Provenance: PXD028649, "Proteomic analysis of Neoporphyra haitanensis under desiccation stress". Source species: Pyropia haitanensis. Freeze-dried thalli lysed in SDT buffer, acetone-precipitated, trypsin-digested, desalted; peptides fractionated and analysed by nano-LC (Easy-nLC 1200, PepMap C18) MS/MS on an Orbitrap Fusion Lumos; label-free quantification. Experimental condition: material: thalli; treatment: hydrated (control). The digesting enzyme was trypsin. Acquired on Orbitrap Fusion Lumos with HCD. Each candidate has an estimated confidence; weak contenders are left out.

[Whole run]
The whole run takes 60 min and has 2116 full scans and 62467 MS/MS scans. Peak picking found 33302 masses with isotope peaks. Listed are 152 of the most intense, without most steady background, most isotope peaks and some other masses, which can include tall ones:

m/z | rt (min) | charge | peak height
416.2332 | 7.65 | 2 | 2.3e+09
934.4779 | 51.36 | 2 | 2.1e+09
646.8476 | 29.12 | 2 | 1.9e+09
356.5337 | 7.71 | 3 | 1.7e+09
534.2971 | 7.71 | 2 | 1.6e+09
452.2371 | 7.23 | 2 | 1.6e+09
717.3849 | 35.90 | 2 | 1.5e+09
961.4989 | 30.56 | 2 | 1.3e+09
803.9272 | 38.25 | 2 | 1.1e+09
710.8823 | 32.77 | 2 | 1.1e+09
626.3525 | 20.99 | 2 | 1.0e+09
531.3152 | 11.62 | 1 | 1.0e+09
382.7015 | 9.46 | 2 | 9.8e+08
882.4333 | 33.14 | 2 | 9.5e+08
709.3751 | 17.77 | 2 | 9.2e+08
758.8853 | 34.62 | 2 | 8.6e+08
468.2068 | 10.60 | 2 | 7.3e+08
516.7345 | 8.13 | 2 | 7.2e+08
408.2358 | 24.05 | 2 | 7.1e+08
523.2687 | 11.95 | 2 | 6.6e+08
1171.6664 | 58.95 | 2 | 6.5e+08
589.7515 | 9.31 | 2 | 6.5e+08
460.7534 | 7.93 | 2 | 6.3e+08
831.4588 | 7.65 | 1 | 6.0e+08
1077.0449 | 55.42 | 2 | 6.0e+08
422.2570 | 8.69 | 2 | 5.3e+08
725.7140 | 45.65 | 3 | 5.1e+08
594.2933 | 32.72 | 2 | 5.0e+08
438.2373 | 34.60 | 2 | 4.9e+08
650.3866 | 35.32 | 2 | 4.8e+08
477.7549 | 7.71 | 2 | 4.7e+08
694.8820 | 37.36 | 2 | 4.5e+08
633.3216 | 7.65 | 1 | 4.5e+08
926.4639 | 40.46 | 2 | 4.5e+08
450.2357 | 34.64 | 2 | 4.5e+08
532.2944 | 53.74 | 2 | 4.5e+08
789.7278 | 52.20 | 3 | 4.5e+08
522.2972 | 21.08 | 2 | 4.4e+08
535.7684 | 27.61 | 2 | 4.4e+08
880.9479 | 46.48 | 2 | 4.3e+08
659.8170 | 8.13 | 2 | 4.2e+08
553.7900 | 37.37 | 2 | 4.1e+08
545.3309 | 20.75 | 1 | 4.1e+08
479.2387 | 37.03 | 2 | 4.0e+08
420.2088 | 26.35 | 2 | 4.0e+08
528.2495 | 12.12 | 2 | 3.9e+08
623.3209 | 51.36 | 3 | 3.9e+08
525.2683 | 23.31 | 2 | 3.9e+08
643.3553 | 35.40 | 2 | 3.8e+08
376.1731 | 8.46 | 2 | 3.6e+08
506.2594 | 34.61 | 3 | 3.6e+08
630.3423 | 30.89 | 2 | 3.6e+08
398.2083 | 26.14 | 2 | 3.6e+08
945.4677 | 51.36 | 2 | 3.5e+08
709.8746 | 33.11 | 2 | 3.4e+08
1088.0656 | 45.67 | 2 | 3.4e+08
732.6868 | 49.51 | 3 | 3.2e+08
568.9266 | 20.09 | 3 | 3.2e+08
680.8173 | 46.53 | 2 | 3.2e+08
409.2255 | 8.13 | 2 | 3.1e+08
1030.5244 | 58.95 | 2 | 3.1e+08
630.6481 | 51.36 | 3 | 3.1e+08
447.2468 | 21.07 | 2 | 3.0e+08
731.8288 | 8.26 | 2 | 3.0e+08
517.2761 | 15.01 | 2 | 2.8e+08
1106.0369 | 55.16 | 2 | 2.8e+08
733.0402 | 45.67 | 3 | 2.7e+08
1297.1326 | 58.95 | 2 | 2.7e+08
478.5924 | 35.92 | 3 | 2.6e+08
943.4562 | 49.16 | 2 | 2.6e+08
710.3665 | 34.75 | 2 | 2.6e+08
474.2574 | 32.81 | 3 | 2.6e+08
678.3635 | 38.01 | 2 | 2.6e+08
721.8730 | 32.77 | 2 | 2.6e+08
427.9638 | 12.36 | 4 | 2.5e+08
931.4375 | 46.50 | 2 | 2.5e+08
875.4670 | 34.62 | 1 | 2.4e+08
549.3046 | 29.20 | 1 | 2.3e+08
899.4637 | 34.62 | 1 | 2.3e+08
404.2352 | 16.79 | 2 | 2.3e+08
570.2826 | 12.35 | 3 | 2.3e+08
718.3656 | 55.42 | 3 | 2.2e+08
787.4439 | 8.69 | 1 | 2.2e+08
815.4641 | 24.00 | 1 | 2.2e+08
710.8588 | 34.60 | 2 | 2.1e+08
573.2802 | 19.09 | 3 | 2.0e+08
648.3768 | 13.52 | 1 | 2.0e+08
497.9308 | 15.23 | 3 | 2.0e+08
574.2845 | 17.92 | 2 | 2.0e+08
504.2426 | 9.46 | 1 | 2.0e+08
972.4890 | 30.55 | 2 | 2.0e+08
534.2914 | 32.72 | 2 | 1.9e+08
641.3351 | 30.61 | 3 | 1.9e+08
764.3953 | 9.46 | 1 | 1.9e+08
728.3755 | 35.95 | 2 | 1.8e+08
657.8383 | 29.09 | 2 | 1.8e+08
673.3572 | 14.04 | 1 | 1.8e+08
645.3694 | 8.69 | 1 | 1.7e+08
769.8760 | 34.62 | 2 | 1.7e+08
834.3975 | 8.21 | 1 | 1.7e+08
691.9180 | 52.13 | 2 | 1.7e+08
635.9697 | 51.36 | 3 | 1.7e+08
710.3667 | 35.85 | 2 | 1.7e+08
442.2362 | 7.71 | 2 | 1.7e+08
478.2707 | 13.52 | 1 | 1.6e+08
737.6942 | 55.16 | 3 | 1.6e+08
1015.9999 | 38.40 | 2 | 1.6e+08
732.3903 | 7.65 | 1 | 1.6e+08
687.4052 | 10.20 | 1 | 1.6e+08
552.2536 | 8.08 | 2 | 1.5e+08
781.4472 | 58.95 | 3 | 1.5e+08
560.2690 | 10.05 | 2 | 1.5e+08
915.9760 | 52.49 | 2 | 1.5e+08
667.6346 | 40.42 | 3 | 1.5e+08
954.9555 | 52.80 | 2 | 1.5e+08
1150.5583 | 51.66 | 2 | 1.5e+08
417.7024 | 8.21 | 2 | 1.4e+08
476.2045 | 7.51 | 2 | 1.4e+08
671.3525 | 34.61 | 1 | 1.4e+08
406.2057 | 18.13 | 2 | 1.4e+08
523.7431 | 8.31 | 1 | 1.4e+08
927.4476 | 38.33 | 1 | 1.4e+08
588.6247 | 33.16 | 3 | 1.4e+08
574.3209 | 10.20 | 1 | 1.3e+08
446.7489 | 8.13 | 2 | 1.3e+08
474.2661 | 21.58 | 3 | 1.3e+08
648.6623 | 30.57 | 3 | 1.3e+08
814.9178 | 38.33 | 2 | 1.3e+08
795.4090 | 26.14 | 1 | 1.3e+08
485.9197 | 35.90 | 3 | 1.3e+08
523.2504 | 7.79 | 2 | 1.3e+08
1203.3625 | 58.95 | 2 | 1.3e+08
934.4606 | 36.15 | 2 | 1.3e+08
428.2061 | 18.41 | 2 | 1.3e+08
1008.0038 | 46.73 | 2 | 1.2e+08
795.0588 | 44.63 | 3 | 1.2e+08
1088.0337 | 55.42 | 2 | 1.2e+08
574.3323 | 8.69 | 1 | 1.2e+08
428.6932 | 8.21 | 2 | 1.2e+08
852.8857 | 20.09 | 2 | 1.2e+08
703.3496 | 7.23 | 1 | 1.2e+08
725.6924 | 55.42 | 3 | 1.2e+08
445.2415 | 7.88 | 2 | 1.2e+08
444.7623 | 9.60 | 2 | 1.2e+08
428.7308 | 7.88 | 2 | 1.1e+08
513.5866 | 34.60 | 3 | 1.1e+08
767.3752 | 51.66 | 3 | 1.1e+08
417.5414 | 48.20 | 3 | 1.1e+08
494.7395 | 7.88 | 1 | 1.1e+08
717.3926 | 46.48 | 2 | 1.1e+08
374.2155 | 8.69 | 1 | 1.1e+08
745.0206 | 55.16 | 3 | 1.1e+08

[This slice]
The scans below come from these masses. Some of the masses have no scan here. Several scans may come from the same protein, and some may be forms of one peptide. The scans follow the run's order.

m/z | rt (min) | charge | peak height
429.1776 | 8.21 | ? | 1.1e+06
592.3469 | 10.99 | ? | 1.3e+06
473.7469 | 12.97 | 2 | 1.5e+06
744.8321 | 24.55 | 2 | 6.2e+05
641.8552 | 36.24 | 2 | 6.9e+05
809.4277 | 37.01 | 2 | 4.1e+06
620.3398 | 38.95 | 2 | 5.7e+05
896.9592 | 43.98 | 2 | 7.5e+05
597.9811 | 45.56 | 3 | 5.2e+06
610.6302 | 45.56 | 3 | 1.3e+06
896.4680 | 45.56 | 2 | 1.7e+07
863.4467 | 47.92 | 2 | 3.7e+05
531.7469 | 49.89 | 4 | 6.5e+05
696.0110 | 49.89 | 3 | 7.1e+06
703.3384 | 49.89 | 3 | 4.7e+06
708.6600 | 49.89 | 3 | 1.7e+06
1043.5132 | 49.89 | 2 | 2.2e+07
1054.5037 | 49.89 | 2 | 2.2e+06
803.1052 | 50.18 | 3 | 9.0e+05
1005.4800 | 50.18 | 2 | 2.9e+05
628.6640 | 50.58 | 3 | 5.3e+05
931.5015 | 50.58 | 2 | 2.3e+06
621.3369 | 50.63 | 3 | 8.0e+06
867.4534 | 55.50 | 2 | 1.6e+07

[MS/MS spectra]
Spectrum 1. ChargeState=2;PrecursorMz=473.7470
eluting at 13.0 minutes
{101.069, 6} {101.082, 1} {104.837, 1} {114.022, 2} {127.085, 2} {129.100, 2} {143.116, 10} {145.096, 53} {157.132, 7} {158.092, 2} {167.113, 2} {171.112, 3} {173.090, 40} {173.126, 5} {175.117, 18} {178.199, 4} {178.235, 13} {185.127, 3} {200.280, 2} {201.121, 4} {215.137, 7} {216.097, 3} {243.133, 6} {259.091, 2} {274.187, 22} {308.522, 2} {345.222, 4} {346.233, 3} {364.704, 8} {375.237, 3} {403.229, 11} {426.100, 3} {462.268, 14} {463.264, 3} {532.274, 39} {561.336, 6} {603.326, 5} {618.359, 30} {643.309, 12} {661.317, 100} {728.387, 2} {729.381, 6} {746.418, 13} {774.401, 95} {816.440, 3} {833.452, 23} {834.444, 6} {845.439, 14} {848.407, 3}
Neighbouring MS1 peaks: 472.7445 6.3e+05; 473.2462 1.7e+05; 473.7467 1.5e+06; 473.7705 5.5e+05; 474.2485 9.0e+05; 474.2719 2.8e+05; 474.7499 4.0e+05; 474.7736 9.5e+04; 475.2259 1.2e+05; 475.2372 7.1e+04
Assignment: TAIEEEVR (almost certain, 99%)
Ion assignments: 145.096 (a2); 157.132 (int(AI-CO)); 158.092 (y1-NH3); 173.090 (b2); 175.117 (y1); 185.127 (int(AI)); 215.137 (int(IE-CO)); 243.133 (int(IE)); 259.091 (int(EE)); 274.187 (y2); 403.229 (y3); 532.274 (y4); 643.309 (y5-H2O); 661.317 (y5); 774.401 (y6); 845.439 (y7)

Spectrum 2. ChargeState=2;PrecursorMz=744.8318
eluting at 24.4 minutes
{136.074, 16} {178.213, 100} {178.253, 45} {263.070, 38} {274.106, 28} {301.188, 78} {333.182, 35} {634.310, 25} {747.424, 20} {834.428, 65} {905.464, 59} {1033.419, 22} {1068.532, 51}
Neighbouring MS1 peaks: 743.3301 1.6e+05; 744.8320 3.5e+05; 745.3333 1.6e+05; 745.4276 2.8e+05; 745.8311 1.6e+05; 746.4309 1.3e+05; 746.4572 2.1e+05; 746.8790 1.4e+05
Assignment: SADM[Oxidation]YASIDSVADK (highly likely, 90%)
Ion assignments: 263.070 (int(DM[Oxidation])); 274.106 (b3); 333.182 (y3); 634.310 (y6); 834.428 (y8); 905.464 (y9); 1068.532 (y10)

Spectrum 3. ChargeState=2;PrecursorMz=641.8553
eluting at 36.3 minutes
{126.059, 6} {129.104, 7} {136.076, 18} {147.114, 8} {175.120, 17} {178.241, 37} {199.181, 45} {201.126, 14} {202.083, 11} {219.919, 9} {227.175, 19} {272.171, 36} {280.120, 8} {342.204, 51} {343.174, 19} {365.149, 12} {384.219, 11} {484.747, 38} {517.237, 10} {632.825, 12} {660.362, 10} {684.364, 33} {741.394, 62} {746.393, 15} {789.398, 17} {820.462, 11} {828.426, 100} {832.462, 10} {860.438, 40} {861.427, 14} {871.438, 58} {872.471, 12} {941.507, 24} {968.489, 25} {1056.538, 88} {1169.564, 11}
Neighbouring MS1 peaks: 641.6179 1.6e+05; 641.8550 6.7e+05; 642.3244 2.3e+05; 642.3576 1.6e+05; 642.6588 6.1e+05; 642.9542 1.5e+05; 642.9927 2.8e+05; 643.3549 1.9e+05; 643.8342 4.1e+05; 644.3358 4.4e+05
Assignment: LLDLSGPSVEPR (almost certain, 99%)
Ion assignments: 175.120 (y1); 199.181 (a2); 201.126 (int(LS)); 227.175 (b2); 272.171 (y2); 342.204 (b3); 684.364 (y6); 741.394 (y7); 828.426 (y8); 941.507 (y9); 1056.538 (y10)

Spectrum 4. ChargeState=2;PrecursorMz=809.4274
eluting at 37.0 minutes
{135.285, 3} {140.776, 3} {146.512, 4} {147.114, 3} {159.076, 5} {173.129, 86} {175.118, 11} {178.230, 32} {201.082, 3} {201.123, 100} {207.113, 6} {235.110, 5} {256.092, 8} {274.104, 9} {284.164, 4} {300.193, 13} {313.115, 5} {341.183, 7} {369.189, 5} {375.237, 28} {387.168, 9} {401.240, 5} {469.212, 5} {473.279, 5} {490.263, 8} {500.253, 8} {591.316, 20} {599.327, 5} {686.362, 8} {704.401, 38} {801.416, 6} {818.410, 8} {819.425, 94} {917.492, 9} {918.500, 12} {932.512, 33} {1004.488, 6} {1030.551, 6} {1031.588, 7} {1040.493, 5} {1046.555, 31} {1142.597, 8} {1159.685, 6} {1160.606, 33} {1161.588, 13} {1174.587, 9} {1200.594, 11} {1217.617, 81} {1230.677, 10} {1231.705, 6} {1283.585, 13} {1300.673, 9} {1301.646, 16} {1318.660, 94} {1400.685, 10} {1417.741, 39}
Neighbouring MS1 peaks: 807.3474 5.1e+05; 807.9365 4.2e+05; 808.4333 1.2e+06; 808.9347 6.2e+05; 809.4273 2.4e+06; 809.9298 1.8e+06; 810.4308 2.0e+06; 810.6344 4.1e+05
Assignment: TVVTGNNIDLTDSLR (almost certain, 99%)
Ion assignments: 159.076 (int(TG)); 173.129 (a2); 175.118 (y1); 201.123 (b2); 300.193 (b3); 375.237 (y3); 401.240 (b4); 490.263 (y4); 591.316 (y5); 686.362 (b7); 704.401 (y6); 801.416 (y7-H2O); 819.425 (y7); 932.512 (y8); 1046.555 (y9); 1142.597 (y10-H2O); 1160.606 (y10); 1200.594 (y11-NH3); 1217.617 (y11); 1300.673 (y12-H2O); 1301.646 (y12-NH3); 1318.660 (y12); 1400.685 (y13-NH3); 1417.741 (y13)

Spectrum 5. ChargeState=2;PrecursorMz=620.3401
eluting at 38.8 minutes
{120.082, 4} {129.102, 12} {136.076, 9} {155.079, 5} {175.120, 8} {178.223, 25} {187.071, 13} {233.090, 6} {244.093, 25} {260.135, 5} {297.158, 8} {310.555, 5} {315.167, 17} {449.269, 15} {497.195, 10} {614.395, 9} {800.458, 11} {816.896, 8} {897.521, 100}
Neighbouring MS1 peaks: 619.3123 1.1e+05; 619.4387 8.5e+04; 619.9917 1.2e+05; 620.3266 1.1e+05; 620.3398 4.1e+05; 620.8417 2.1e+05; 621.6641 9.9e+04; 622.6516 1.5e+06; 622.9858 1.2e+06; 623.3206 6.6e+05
Assignment: GEGVPGEAAALLR (highly likely, 95%)
Ion assignments: 175.120 (y1); 187.071 (b2); 244.093 (b3); 449.269 (y9^2); 614.395 (y6); 800.458 (y8); 897.521 (y9)

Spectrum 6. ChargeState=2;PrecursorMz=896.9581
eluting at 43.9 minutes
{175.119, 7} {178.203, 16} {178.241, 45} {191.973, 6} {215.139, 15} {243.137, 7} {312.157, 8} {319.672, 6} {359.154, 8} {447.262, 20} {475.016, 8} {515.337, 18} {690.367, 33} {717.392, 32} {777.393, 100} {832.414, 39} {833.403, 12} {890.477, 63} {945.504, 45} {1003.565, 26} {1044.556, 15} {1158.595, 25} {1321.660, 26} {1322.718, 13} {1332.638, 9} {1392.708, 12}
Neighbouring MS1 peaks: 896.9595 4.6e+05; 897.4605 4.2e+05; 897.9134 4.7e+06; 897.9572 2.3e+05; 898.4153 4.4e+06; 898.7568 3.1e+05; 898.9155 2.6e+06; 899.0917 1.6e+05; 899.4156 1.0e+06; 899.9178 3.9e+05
Assignment: EISAAYNVLN[Deamidated]SDGVALR (almost certain, 99%)
Ion assignments: 175.119 (y1); 215.139 (a2); 243.137 (b2); 312.157 (b3-H2O); 359.154 (int(SDGV)); 515.337 (y5); 717.392 (y7); 832.414 (y8); 945.504 (y9); 1044.556 (y10); 1158.595 (y11); 1321.660 (y12); 1392.708 (y13)

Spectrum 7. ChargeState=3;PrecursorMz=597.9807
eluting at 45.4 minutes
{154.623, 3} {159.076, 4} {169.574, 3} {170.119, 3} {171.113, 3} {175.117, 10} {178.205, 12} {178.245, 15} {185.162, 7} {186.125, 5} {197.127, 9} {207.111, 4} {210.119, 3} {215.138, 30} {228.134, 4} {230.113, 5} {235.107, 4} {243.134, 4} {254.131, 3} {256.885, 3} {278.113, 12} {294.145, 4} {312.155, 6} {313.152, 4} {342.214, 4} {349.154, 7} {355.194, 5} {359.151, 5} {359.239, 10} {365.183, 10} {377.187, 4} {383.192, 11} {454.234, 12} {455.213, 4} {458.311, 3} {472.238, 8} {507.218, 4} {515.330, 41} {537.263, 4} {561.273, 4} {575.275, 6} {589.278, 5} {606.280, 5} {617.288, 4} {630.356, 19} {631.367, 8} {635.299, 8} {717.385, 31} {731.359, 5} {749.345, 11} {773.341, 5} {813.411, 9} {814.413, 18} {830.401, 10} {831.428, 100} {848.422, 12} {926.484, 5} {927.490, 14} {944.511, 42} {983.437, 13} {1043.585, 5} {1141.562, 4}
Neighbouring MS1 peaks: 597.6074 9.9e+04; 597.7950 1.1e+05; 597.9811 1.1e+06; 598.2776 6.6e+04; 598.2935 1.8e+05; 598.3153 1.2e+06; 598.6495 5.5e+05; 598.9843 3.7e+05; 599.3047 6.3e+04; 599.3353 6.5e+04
Against scan 6, the neutral mass is about 0.98 Da lighter. Shared peaks include that scan's b2, y1, y5 and y7. Shifted by that mass: scan 6's y8 to 831.428, y9 to 944.511, y10 to 1043.585.
Assignment: EISAAYNVLNSDGVALR (almost certain, 99%)
Ion assignments: 159.076 (int(SA)); 171.113 (int(VA)); 175.117 (y1); 207.111 (int(AY-CO)); 215.138 (a2); 228.134 (int(LN)); 230.113 (int(SAA)); 235.107 (int(AY)); 243.134 (b2); 278.113 (int(YN)); 312.155 (b3-H2O); 342.214 (y3-NH3); 359.239 (y3); 383.192 (b4-H2O); 454.234 (b5-H2O); 458.311 (y4); 472.238 (b5); 515.330 (y5); 617.288 (b6-H2O); 630.356 (y6); 635.299 (b6); 717.385 (y7); 749.345 (b7); 813.411 (y8-H2O); 814.413 (y8-NH3); 830.401 (b8-H2O); 831.428 (y8); 848.422 (b8); 927.490 (y9-NH3); 944.511 (y9); 1043.585 (y10)

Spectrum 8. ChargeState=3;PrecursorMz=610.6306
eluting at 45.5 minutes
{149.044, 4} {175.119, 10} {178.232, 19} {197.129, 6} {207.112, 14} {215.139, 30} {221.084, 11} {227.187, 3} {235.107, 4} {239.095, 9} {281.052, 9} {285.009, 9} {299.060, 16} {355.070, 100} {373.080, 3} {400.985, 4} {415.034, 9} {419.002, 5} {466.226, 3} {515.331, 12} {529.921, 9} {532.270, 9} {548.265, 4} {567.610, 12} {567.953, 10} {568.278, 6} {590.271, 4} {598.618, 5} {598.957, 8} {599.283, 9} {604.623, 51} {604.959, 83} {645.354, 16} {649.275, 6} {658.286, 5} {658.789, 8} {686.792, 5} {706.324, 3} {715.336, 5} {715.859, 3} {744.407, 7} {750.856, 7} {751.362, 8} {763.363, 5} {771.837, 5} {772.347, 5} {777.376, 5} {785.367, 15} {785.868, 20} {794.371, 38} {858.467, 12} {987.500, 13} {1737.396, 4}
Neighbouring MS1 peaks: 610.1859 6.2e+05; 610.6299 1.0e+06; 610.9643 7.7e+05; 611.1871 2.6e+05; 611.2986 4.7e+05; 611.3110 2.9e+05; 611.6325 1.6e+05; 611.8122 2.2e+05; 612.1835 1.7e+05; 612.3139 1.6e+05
Assignment: unknown

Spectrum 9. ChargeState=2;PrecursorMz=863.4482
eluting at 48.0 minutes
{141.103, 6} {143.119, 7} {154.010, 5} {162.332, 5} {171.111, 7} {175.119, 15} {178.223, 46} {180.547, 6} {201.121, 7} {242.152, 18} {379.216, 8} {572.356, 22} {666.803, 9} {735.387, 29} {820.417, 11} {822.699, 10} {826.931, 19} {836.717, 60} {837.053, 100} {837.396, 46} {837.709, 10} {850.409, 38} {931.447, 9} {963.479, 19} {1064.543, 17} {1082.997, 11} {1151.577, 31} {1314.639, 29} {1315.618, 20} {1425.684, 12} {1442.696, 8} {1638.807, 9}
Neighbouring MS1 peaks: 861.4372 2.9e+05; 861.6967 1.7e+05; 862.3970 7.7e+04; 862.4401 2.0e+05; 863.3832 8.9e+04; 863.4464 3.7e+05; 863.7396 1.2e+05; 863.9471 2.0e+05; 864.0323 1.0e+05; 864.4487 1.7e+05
Assignment: GIIQYSTIN[Deamidated]NLEFGR (highly likely, 95%)
Ion assignments: 143.119 (a2); 171.111 (b2); 175.119 (y1); 379.216 (y3); 735.387 (y6); 850.409 (y7); 963.479 (y8); 1064.543 (y9); 1151.577 (y10); 1314.639 (y11); 1425.684 (y12-NH3); 1442.696 (y12)

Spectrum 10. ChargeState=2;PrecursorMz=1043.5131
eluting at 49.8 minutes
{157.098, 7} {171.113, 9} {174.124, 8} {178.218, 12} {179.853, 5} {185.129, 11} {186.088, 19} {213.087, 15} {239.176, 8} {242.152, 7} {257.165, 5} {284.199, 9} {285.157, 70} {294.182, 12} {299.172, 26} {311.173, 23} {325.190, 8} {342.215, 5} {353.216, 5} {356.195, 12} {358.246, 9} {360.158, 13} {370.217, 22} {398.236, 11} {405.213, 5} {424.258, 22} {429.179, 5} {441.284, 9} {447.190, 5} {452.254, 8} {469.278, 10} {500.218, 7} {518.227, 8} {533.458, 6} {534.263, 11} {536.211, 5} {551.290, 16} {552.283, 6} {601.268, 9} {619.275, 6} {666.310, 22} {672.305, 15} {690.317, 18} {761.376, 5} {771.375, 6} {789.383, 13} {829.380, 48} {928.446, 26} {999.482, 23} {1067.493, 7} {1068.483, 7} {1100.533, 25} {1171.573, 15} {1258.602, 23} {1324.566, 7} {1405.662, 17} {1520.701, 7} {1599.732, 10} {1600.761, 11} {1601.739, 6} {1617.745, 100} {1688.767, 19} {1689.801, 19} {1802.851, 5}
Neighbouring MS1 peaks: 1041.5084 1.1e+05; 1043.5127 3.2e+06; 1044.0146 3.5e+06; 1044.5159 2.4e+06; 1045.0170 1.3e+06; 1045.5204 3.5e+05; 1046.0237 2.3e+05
Assignment: VGQLAPDFSATAVYDQEFK (almost certain, 99%)
Ion assignments: 157.098 (b2); 171.113 (int(AV)); 185.129 (int(LA)); 186.088 (int(GQ)); 213.087 (int(PD)); 242.152 (int(QL)); 257.165 (a3); 285.157 (b3); 294.182 (y2); 299.172 (int(GQL)); 360.158 (int(PDF)); 398.236 (b4); 405.213 (y3-H2O); 441.284 (a5); 447.190 (int(PDFS)); 452.254 (b5-NH3); 469.278 (b5); 518.227 (int(PDFSA)); 534.263 (y4-NH3); 551.290 (y4); 619.275 (int(PDFSAT)); 666.310 (y5); 829.380 (y6); 928.446 (y7); 999.482 (y8); 1100.533 (y9); 1171.573 (y10); 1258.602 (y11); 1405.662 (y12); 1520.701 (y13); 1599.732 (y14-H2O); 1617.745 (y14); 1688.767 (y15)

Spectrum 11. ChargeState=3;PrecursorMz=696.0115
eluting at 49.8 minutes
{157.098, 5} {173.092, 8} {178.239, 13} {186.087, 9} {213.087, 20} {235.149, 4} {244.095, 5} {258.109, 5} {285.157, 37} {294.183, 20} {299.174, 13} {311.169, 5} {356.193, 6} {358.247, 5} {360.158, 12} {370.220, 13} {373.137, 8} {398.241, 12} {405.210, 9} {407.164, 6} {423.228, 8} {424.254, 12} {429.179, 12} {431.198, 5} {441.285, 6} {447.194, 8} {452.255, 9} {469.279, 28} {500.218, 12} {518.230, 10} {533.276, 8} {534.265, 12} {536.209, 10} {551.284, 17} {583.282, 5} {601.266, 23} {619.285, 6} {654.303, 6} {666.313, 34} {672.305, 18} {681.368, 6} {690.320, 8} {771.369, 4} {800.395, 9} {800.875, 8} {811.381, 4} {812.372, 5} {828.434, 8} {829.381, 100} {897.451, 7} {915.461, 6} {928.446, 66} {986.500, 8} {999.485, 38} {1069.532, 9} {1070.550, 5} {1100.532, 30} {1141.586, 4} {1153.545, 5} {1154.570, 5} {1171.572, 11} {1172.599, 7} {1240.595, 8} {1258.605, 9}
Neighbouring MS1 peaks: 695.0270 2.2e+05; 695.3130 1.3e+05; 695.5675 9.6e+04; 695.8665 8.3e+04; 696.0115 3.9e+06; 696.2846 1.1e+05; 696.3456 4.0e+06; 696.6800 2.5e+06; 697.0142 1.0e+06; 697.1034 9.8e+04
The same neutral mass as scan 10, at another charge and at about the same time. Recurring here: that scan's y4, y5, y6, y7, y8, y9, y10 and y11.
Assignment: VGQLAPDFSATAVYDQEFK (almost certain, 99%)
Ion assignments: 157.098 (b2); 173.092 (int(AT)); 186.087 (int(GQ)); 213.087 (int(PD)); 244.095 (int(DQ)); 258.109 (int(QE)); 285.157 (b3); 294.183 (y2); 299.174 (int(GQL)); 360.158 (int(PDF)); 373.137 (int(DQE)); 398.241 (b4); 405.210 (y3-H2O); 423.228 (y3); 431.198 (int(APDF)); 441.285 (a5); 452.255 (b5-NH3); 469.279 (b5); 518.230 (int(PDFSA)); 533.276 (y4-H2O); 534.265 (y4-NH3); 551.284 (y4); 666.313 (y5); 681.368 (b7); 800.875 (y14-NH3^2); 828.434 (b8); 829.381 (y6); 897.451 (b9-H2O); 915.461 (b9); 928.446 (y7); 986.500 (b10); 999.485 (y8); 1069.532 (b11-H2O); 1100.532 (y9); 1153.545 (y10-H2O); 1171.572 (y10); 1240.595 (y11-H2O); 1258.605 (y11)

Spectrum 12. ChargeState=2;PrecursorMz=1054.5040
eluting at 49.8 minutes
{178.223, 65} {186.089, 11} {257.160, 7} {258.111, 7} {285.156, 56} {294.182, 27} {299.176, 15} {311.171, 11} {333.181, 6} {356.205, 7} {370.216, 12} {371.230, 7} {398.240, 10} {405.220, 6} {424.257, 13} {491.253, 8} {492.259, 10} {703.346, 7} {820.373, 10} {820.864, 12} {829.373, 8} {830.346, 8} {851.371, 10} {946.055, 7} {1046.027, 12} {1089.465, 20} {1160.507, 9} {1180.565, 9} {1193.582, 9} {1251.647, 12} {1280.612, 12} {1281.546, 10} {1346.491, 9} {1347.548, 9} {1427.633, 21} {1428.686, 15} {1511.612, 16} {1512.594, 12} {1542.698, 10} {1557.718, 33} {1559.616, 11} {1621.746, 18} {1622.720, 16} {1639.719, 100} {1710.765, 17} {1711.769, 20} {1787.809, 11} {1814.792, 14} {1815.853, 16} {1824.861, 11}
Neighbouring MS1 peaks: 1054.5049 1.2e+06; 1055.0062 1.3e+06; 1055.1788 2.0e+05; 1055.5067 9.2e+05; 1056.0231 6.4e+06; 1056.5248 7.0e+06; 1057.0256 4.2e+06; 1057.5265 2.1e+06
Against scan 11, this peptide measures about 21.98 Da heavier. Recurring here: that scan's b3, b4, y2 and y6. Moved by the same mass: that scan's b7 to 703.346.
Assignment: VGQLAPDFSATAVYDQEFK, carrying a sodium ion in place of a proton (+21.982 Da) at an undetermined site (highly likely, 90%)
Ion assignments: 186.089 (int(GQ)); 257.160 (a3); 258.111 (int(QE)); 285.156 (b3); 294.182 (y2); 398.240 (b4); 405.220 (y3-H2O); 703.346 (b7); 820.373 (y14^2); 829.373 (y6); 1180.565 (b12); 1542.698 (y13); 1557.718 (b15); 1622.720 (y14-NH3); 1639.719 (y14); 1710.765 (y15); 1711.769 (y15+i)

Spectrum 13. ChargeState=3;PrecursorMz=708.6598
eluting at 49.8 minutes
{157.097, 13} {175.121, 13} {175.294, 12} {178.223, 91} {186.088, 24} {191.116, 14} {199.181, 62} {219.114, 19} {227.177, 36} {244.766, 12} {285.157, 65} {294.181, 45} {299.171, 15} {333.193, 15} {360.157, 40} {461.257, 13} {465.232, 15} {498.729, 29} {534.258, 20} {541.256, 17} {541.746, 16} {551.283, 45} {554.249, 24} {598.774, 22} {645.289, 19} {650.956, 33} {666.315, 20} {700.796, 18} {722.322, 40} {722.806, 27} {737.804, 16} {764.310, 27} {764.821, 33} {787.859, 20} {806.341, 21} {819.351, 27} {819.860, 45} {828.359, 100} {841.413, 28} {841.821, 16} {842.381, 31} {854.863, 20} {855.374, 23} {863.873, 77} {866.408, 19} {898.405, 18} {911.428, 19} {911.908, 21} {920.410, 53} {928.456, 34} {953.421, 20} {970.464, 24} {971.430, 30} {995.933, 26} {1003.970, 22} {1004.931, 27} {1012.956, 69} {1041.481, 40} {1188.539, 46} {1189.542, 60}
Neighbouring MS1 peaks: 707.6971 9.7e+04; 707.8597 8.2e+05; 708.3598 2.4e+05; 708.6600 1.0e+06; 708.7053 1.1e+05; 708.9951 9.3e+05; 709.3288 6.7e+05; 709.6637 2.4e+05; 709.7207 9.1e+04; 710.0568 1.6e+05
Compared with scan 11, this peptide measures about 37.94 Da heavier. Recurring here: that scan's b2, b3, y2, y4, y5 and y7. Shifted by that mass: scan 11's b9 to 953.421.
Assignment: VGQLAPDFSATAVYDQEFK + a calcium ion in place of two protons (+37.947 Da) (site open) (highly likely, 90%)
Ion assignments: 157.097 (b2); 285.157 (b3); 294.181 (y2); 299.171 (int(GQL)); 534.258 (y4-NH3); 551.283 (y4); 666.315 (y5); 819.351 (y14-H2O^2); 819.860 (y14-H2O^2+i); 828.359 (y14^2); 854.863 (y15-H2O^2); 855.374 (y15-NH3^2); 863.873 (y15^2); 911.428 (y7-NH3); 911.908 (y16-NH3^2); 920.410 (y16^2); 928.456 (y7); 953.421 (b9); 1003.970 (y18-H2O^2); 1012.956 (y18^2)

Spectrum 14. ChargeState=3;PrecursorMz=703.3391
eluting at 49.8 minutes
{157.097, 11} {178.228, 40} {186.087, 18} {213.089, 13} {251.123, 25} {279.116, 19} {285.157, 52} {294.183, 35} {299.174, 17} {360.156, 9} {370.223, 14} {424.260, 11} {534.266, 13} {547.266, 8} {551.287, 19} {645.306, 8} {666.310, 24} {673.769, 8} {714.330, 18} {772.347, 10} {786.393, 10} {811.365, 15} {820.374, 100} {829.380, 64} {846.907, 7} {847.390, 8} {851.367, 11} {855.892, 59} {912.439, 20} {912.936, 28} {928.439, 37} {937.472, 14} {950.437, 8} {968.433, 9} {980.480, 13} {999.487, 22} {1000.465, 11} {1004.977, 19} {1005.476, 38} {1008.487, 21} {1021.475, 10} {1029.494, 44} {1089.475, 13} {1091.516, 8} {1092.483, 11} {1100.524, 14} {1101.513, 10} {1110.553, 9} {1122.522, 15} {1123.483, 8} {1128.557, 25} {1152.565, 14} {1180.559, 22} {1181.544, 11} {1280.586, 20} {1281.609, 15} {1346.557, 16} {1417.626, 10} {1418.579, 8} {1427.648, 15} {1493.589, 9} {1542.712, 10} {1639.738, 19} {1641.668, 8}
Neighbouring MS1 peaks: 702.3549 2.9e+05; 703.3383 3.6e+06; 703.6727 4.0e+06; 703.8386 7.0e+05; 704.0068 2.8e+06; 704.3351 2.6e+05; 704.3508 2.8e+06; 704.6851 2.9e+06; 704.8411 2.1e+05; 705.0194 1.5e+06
Assignment: no confident match

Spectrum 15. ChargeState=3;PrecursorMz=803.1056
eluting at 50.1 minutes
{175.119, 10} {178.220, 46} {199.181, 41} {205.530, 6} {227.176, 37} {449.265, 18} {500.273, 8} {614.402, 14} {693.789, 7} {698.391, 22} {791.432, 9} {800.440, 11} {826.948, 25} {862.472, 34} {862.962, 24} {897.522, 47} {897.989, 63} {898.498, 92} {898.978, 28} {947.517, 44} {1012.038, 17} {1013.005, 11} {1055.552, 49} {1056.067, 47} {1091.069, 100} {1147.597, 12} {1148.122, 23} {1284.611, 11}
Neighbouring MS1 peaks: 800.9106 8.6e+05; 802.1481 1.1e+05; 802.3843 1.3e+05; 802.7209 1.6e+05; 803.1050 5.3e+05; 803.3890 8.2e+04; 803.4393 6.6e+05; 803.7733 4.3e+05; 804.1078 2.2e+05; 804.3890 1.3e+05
Relative to scan 5, the neutral mass is about 1167.63 Da heavier. The peaks in common include scan 5's y1, y6 and y9^2.
Assignment: ILASEVAAAADRGEGVPGEAAALLR (almost certain, 99%)
Ion assignments: 175.119 (y1); 199.181 (a2); 227.176 (b2); 449.265 (y9^2); 614.402 (y6); 698.391 (y14^2); 791.432 (y16^2); 826.948 (y17^2); 862.472 (y18^2); 897.522 (b10); 897.989 (y19^2); 898.498 (y19^2+i); 947.517 (y20^2); 1012.038 (y21^2); 1055.552 (y22^2); 1091.069 (y23^2); 1147.597 (y24^2)

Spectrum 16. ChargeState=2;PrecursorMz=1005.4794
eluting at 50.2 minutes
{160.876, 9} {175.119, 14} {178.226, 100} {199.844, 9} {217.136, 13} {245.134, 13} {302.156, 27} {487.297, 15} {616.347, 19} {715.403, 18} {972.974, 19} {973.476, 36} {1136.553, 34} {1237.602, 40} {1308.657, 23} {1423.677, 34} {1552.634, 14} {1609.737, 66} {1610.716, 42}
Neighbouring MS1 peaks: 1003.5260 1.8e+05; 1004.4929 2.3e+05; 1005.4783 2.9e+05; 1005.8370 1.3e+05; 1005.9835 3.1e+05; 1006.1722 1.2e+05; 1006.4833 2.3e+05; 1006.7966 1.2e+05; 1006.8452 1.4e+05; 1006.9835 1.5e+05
Assignment: MLGVGEDATYEEVEAAVAR (almost certain, 99%)
Ion assignments: 175.119 (y1); 217.136 (a2); 245.134 (b2); 302.156 (b3); 487.297 (y5); 616.347 (y6); 715.403 (y7); 973.476 (y9); 1136.553 (y10); 1237.602 (y11); 1308.657 (y12); 1423.677 (y13); 1609.737 (y15)

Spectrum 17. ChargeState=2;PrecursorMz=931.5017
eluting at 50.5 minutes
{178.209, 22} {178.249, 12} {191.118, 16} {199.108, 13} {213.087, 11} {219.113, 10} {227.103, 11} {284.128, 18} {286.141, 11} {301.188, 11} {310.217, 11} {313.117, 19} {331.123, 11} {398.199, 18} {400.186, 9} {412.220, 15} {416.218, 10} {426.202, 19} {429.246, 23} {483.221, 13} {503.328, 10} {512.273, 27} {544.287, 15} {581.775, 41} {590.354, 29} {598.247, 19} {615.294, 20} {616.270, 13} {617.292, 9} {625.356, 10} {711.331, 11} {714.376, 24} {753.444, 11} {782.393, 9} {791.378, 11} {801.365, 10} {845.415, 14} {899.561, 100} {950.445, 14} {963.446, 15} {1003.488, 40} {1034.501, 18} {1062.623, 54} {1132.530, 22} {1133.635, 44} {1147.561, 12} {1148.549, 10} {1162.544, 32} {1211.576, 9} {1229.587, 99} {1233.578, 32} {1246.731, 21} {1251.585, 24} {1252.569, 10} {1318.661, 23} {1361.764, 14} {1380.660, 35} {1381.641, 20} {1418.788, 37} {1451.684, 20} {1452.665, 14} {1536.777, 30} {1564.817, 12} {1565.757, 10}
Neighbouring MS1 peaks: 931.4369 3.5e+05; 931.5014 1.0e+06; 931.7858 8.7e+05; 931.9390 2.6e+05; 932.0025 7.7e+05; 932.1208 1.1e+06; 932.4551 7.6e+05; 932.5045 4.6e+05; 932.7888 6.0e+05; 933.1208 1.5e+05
Assignment: ESGGLGDLAYPLVSDLKK (almost certain, 99%)
Ion assignments: 286.141 (int(LGD)); 313.117 (b4-H2O); 331.123 (b4); 426.202 (b5-H2O); 483.221 (b6-H2O); 503.328 (y4); 512.273 (int(PLVSD)); 590.354 (y5); 598.247 (b7-H2O); 625.356 (int(PLVSDL)); 711.331 (b8-H2O); 899.561 (y8); 963.446 (b10); 1062.623 (y9); 1133.635 (y10); 1246.731 (y11); 1361.764 (y12); 1418.788 (y13)

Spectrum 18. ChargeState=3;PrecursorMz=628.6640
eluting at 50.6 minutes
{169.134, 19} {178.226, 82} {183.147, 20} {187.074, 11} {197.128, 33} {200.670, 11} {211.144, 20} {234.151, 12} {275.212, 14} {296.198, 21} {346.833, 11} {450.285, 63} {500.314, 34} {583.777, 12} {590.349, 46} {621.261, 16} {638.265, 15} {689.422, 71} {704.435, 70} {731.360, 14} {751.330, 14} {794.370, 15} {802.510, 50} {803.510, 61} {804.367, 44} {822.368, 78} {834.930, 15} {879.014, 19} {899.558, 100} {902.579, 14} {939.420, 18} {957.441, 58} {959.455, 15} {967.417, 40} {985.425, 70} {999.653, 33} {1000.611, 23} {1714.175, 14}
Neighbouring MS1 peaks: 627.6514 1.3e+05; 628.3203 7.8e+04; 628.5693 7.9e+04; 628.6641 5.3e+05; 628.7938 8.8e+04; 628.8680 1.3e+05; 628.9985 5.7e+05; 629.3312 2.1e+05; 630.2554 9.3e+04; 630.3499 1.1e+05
Assignment: ESGGLGDLAYPLVSDLKK and a sodium ion in place of a proton (+21.982 Da), position not fixed by the fragments (about even, 40%)
Ion assignments: 211.144 (int(PL)); 275.212 (y2); 450.285 (y8^2); 590.349 (y5); 689.422 (y6); 751.330 (b8); 794.370 (a9); 802.510 (y7); 804.367 (b9-H2O); 822.368 (b9); 899.558 (y8); 957.441 (a10); 967.417 (b10-H2O); 985.425 (b10)

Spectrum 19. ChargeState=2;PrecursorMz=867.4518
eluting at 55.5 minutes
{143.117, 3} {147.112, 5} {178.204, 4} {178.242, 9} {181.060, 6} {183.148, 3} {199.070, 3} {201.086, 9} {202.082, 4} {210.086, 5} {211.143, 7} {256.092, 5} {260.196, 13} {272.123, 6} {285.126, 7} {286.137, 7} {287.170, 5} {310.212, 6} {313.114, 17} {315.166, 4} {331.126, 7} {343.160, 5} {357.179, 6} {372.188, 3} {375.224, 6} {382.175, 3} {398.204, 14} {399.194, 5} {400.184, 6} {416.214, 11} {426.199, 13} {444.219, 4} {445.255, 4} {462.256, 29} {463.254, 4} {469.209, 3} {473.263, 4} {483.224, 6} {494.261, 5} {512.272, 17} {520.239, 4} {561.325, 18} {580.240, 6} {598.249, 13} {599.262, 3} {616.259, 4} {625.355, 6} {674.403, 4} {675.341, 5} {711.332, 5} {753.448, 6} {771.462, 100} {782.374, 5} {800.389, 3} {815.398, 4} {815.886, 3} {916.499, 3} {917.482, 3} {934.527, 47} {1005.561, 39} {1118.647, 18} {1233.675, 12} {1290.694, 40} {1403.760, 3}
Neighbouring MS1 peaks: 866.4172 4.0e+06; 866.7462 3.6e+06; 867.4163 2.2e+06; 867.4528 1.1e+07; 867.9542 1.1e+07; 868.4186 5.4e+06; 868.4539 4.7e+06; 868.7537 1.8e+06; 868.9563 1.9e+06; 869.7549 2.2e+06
Relative to scan 17, this peptide measures about 128.10 Da lighter. The peaks in common include scan 17's b4. Shifted by that mass: that scan's y4 to 375.224 (y3 here), y5 to 462.256 (y4 here), y8 to 771.462 (y7 here), y9 to 934.527 (y8 here), y11 to 1118.647 (y10 here).
Assignment: ESGGLGDLAYPLVSDLK (almost certain, 99%)
Ion assignments: 147.112 (y1); 183.148 (int(PL-CO)); 199.070 (b2-H2O); 202.082 (int(SGG)); 211.143 (int(PL)); 256.092 (b3-H2O); 260.196 (y2); 286.137 (int(LGD)); 310.212 (int(PLV)); 313.114 (b4-H2O); 315.166 (int(SGGL)); 331.126 (b4); 343.160 (int(GLGD)); 357.179 (int(GDLA)); 375.224 (y3); 426.199 (b5-H2O); 462.256 (y4); 483.224 (b6-H2O); 512.272 (int(PLVSD)); 561.325 (y5); 598.249 (b7-H2O); 616.259 (b7); 625.355 (int(PLVSDL)); 674.403 (y6); 711.332 (b8-H2O); 753.448 (y7-H2O); 771.462 (y7); 782.374 (b9-H2O); 934.527 (y8); 1005.561 (y9); 1118.647 (y10); 1233.675 (y11); 1290.694 (y12)

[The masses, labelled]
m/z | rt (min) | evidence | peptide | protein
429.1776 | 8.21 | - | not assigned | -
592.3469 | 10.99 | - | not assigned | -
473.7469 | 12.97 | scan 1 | TAIEEEVR | Uncharacterized protein (A0ACC3BL97)
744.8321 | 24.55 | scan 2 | SADM[Oxidation]YASIDSVADK | Uncharacterized protein (A0ACC3BL97)
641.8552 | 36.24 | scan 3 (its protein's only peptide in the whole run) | LLDLSGPSVEPR | Uncharacterized protein (A0ACC3BKV2) (rests on one peptide)
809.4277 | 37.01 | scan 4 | TVVTGNNIDLTDSLR | Uncharacterized protein (A0ACC3BL97)
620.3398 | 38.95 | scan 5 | GEGVPGEAAALLR | Uncharacterized protein (A0ACC3C6Y7)
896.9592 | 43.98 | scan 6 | EISAAYNVLN[Deamidated]SDGVALR | ycf42
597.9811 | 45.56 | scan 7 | EISAAYNVLNSDGVALR | ycf42
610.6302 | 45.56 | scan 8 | not assigned | -
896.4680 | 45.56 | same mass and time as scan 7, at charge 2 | EISAAYNVLNSDGVALR | ycf42
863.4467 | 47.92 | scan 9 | GIIQYSTIN[Deamidated]NLEFGR | ycf42
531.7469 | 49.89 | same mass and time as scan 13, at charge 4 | VGQLAPDFSATAVYDQEFK + a calcium ion in place of two protons (+37.947 Da) (site open) | ycf42
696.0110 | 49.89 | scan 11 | VGQLAPDFSATAVYDQEFK | ycf42
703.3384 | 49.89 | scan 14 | not assigned | -
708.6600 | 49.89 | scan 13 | VGQLAPDFSATAVYDQEFK + a calcium ion in place of two protons (+37.947 Da) (site open) | ycf42
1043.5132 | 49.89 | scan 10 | VGQLAPDFSATAVYDQEFK | ycf42
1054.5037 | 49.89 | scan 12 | VGQLAPDFSATAVYDQEFK and a sodium ion in place of a proton (+21.982 Da), position not fixed by the fragments | ycf42
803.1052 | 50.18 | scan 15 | ILASEVAAAADRGEGVPGEAAALLR | Uncharacterized protein (A0ACC3C6Y7)
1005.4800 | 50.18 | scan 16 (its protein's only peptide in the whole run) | MLGVGEDATYEEVEAAVAR | Uncharacterized protein (A0ACC3BN62) (rests on one peptide)
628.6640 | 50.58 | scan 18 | ESGGLGDLAYPLVSDLKK plus a sodium ion in place of a proton (+21.982 Da), site not determined (only a guess) | a variant or close relative of ycf42, if the peptide is right
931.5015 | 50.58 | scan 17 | ESGGLGDLAYPLVSDLKK | a variant or close relative of ycf42
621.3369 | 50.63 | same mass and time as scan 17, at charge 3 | ESGGLGDLAYPLVSDLKK | a variant or close relative of ycf42
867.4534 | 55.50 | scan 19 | ESGGLGDLAYPLVSDLK | a variant or close relative of ycf42

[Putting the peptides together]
- Scans 1, 2 and 4: 3 peptides of Uncharacterized protein (I4F81_001090, A0ACC3BL97, Pyropia yezoensis). These scans cover residues 57-79 and 136-149 of its 273 residues.
- Scans 5 and 15: 2 peptides of Uncharacterized protein (I4F81_008459, A0ACC3C6Y7, Pyropia yezoensis). These scans cover residues 201-225 of its 338 residues.
- Scans 6, 7, 9, 10, 11, 12, 13, 17 and 19: 5 peptides of Putative peroxiredoxin ycf42 (ycf42, Q1XDL4, Pyropia yezoensis) or of its close relatives. Scan 18 may belong here too.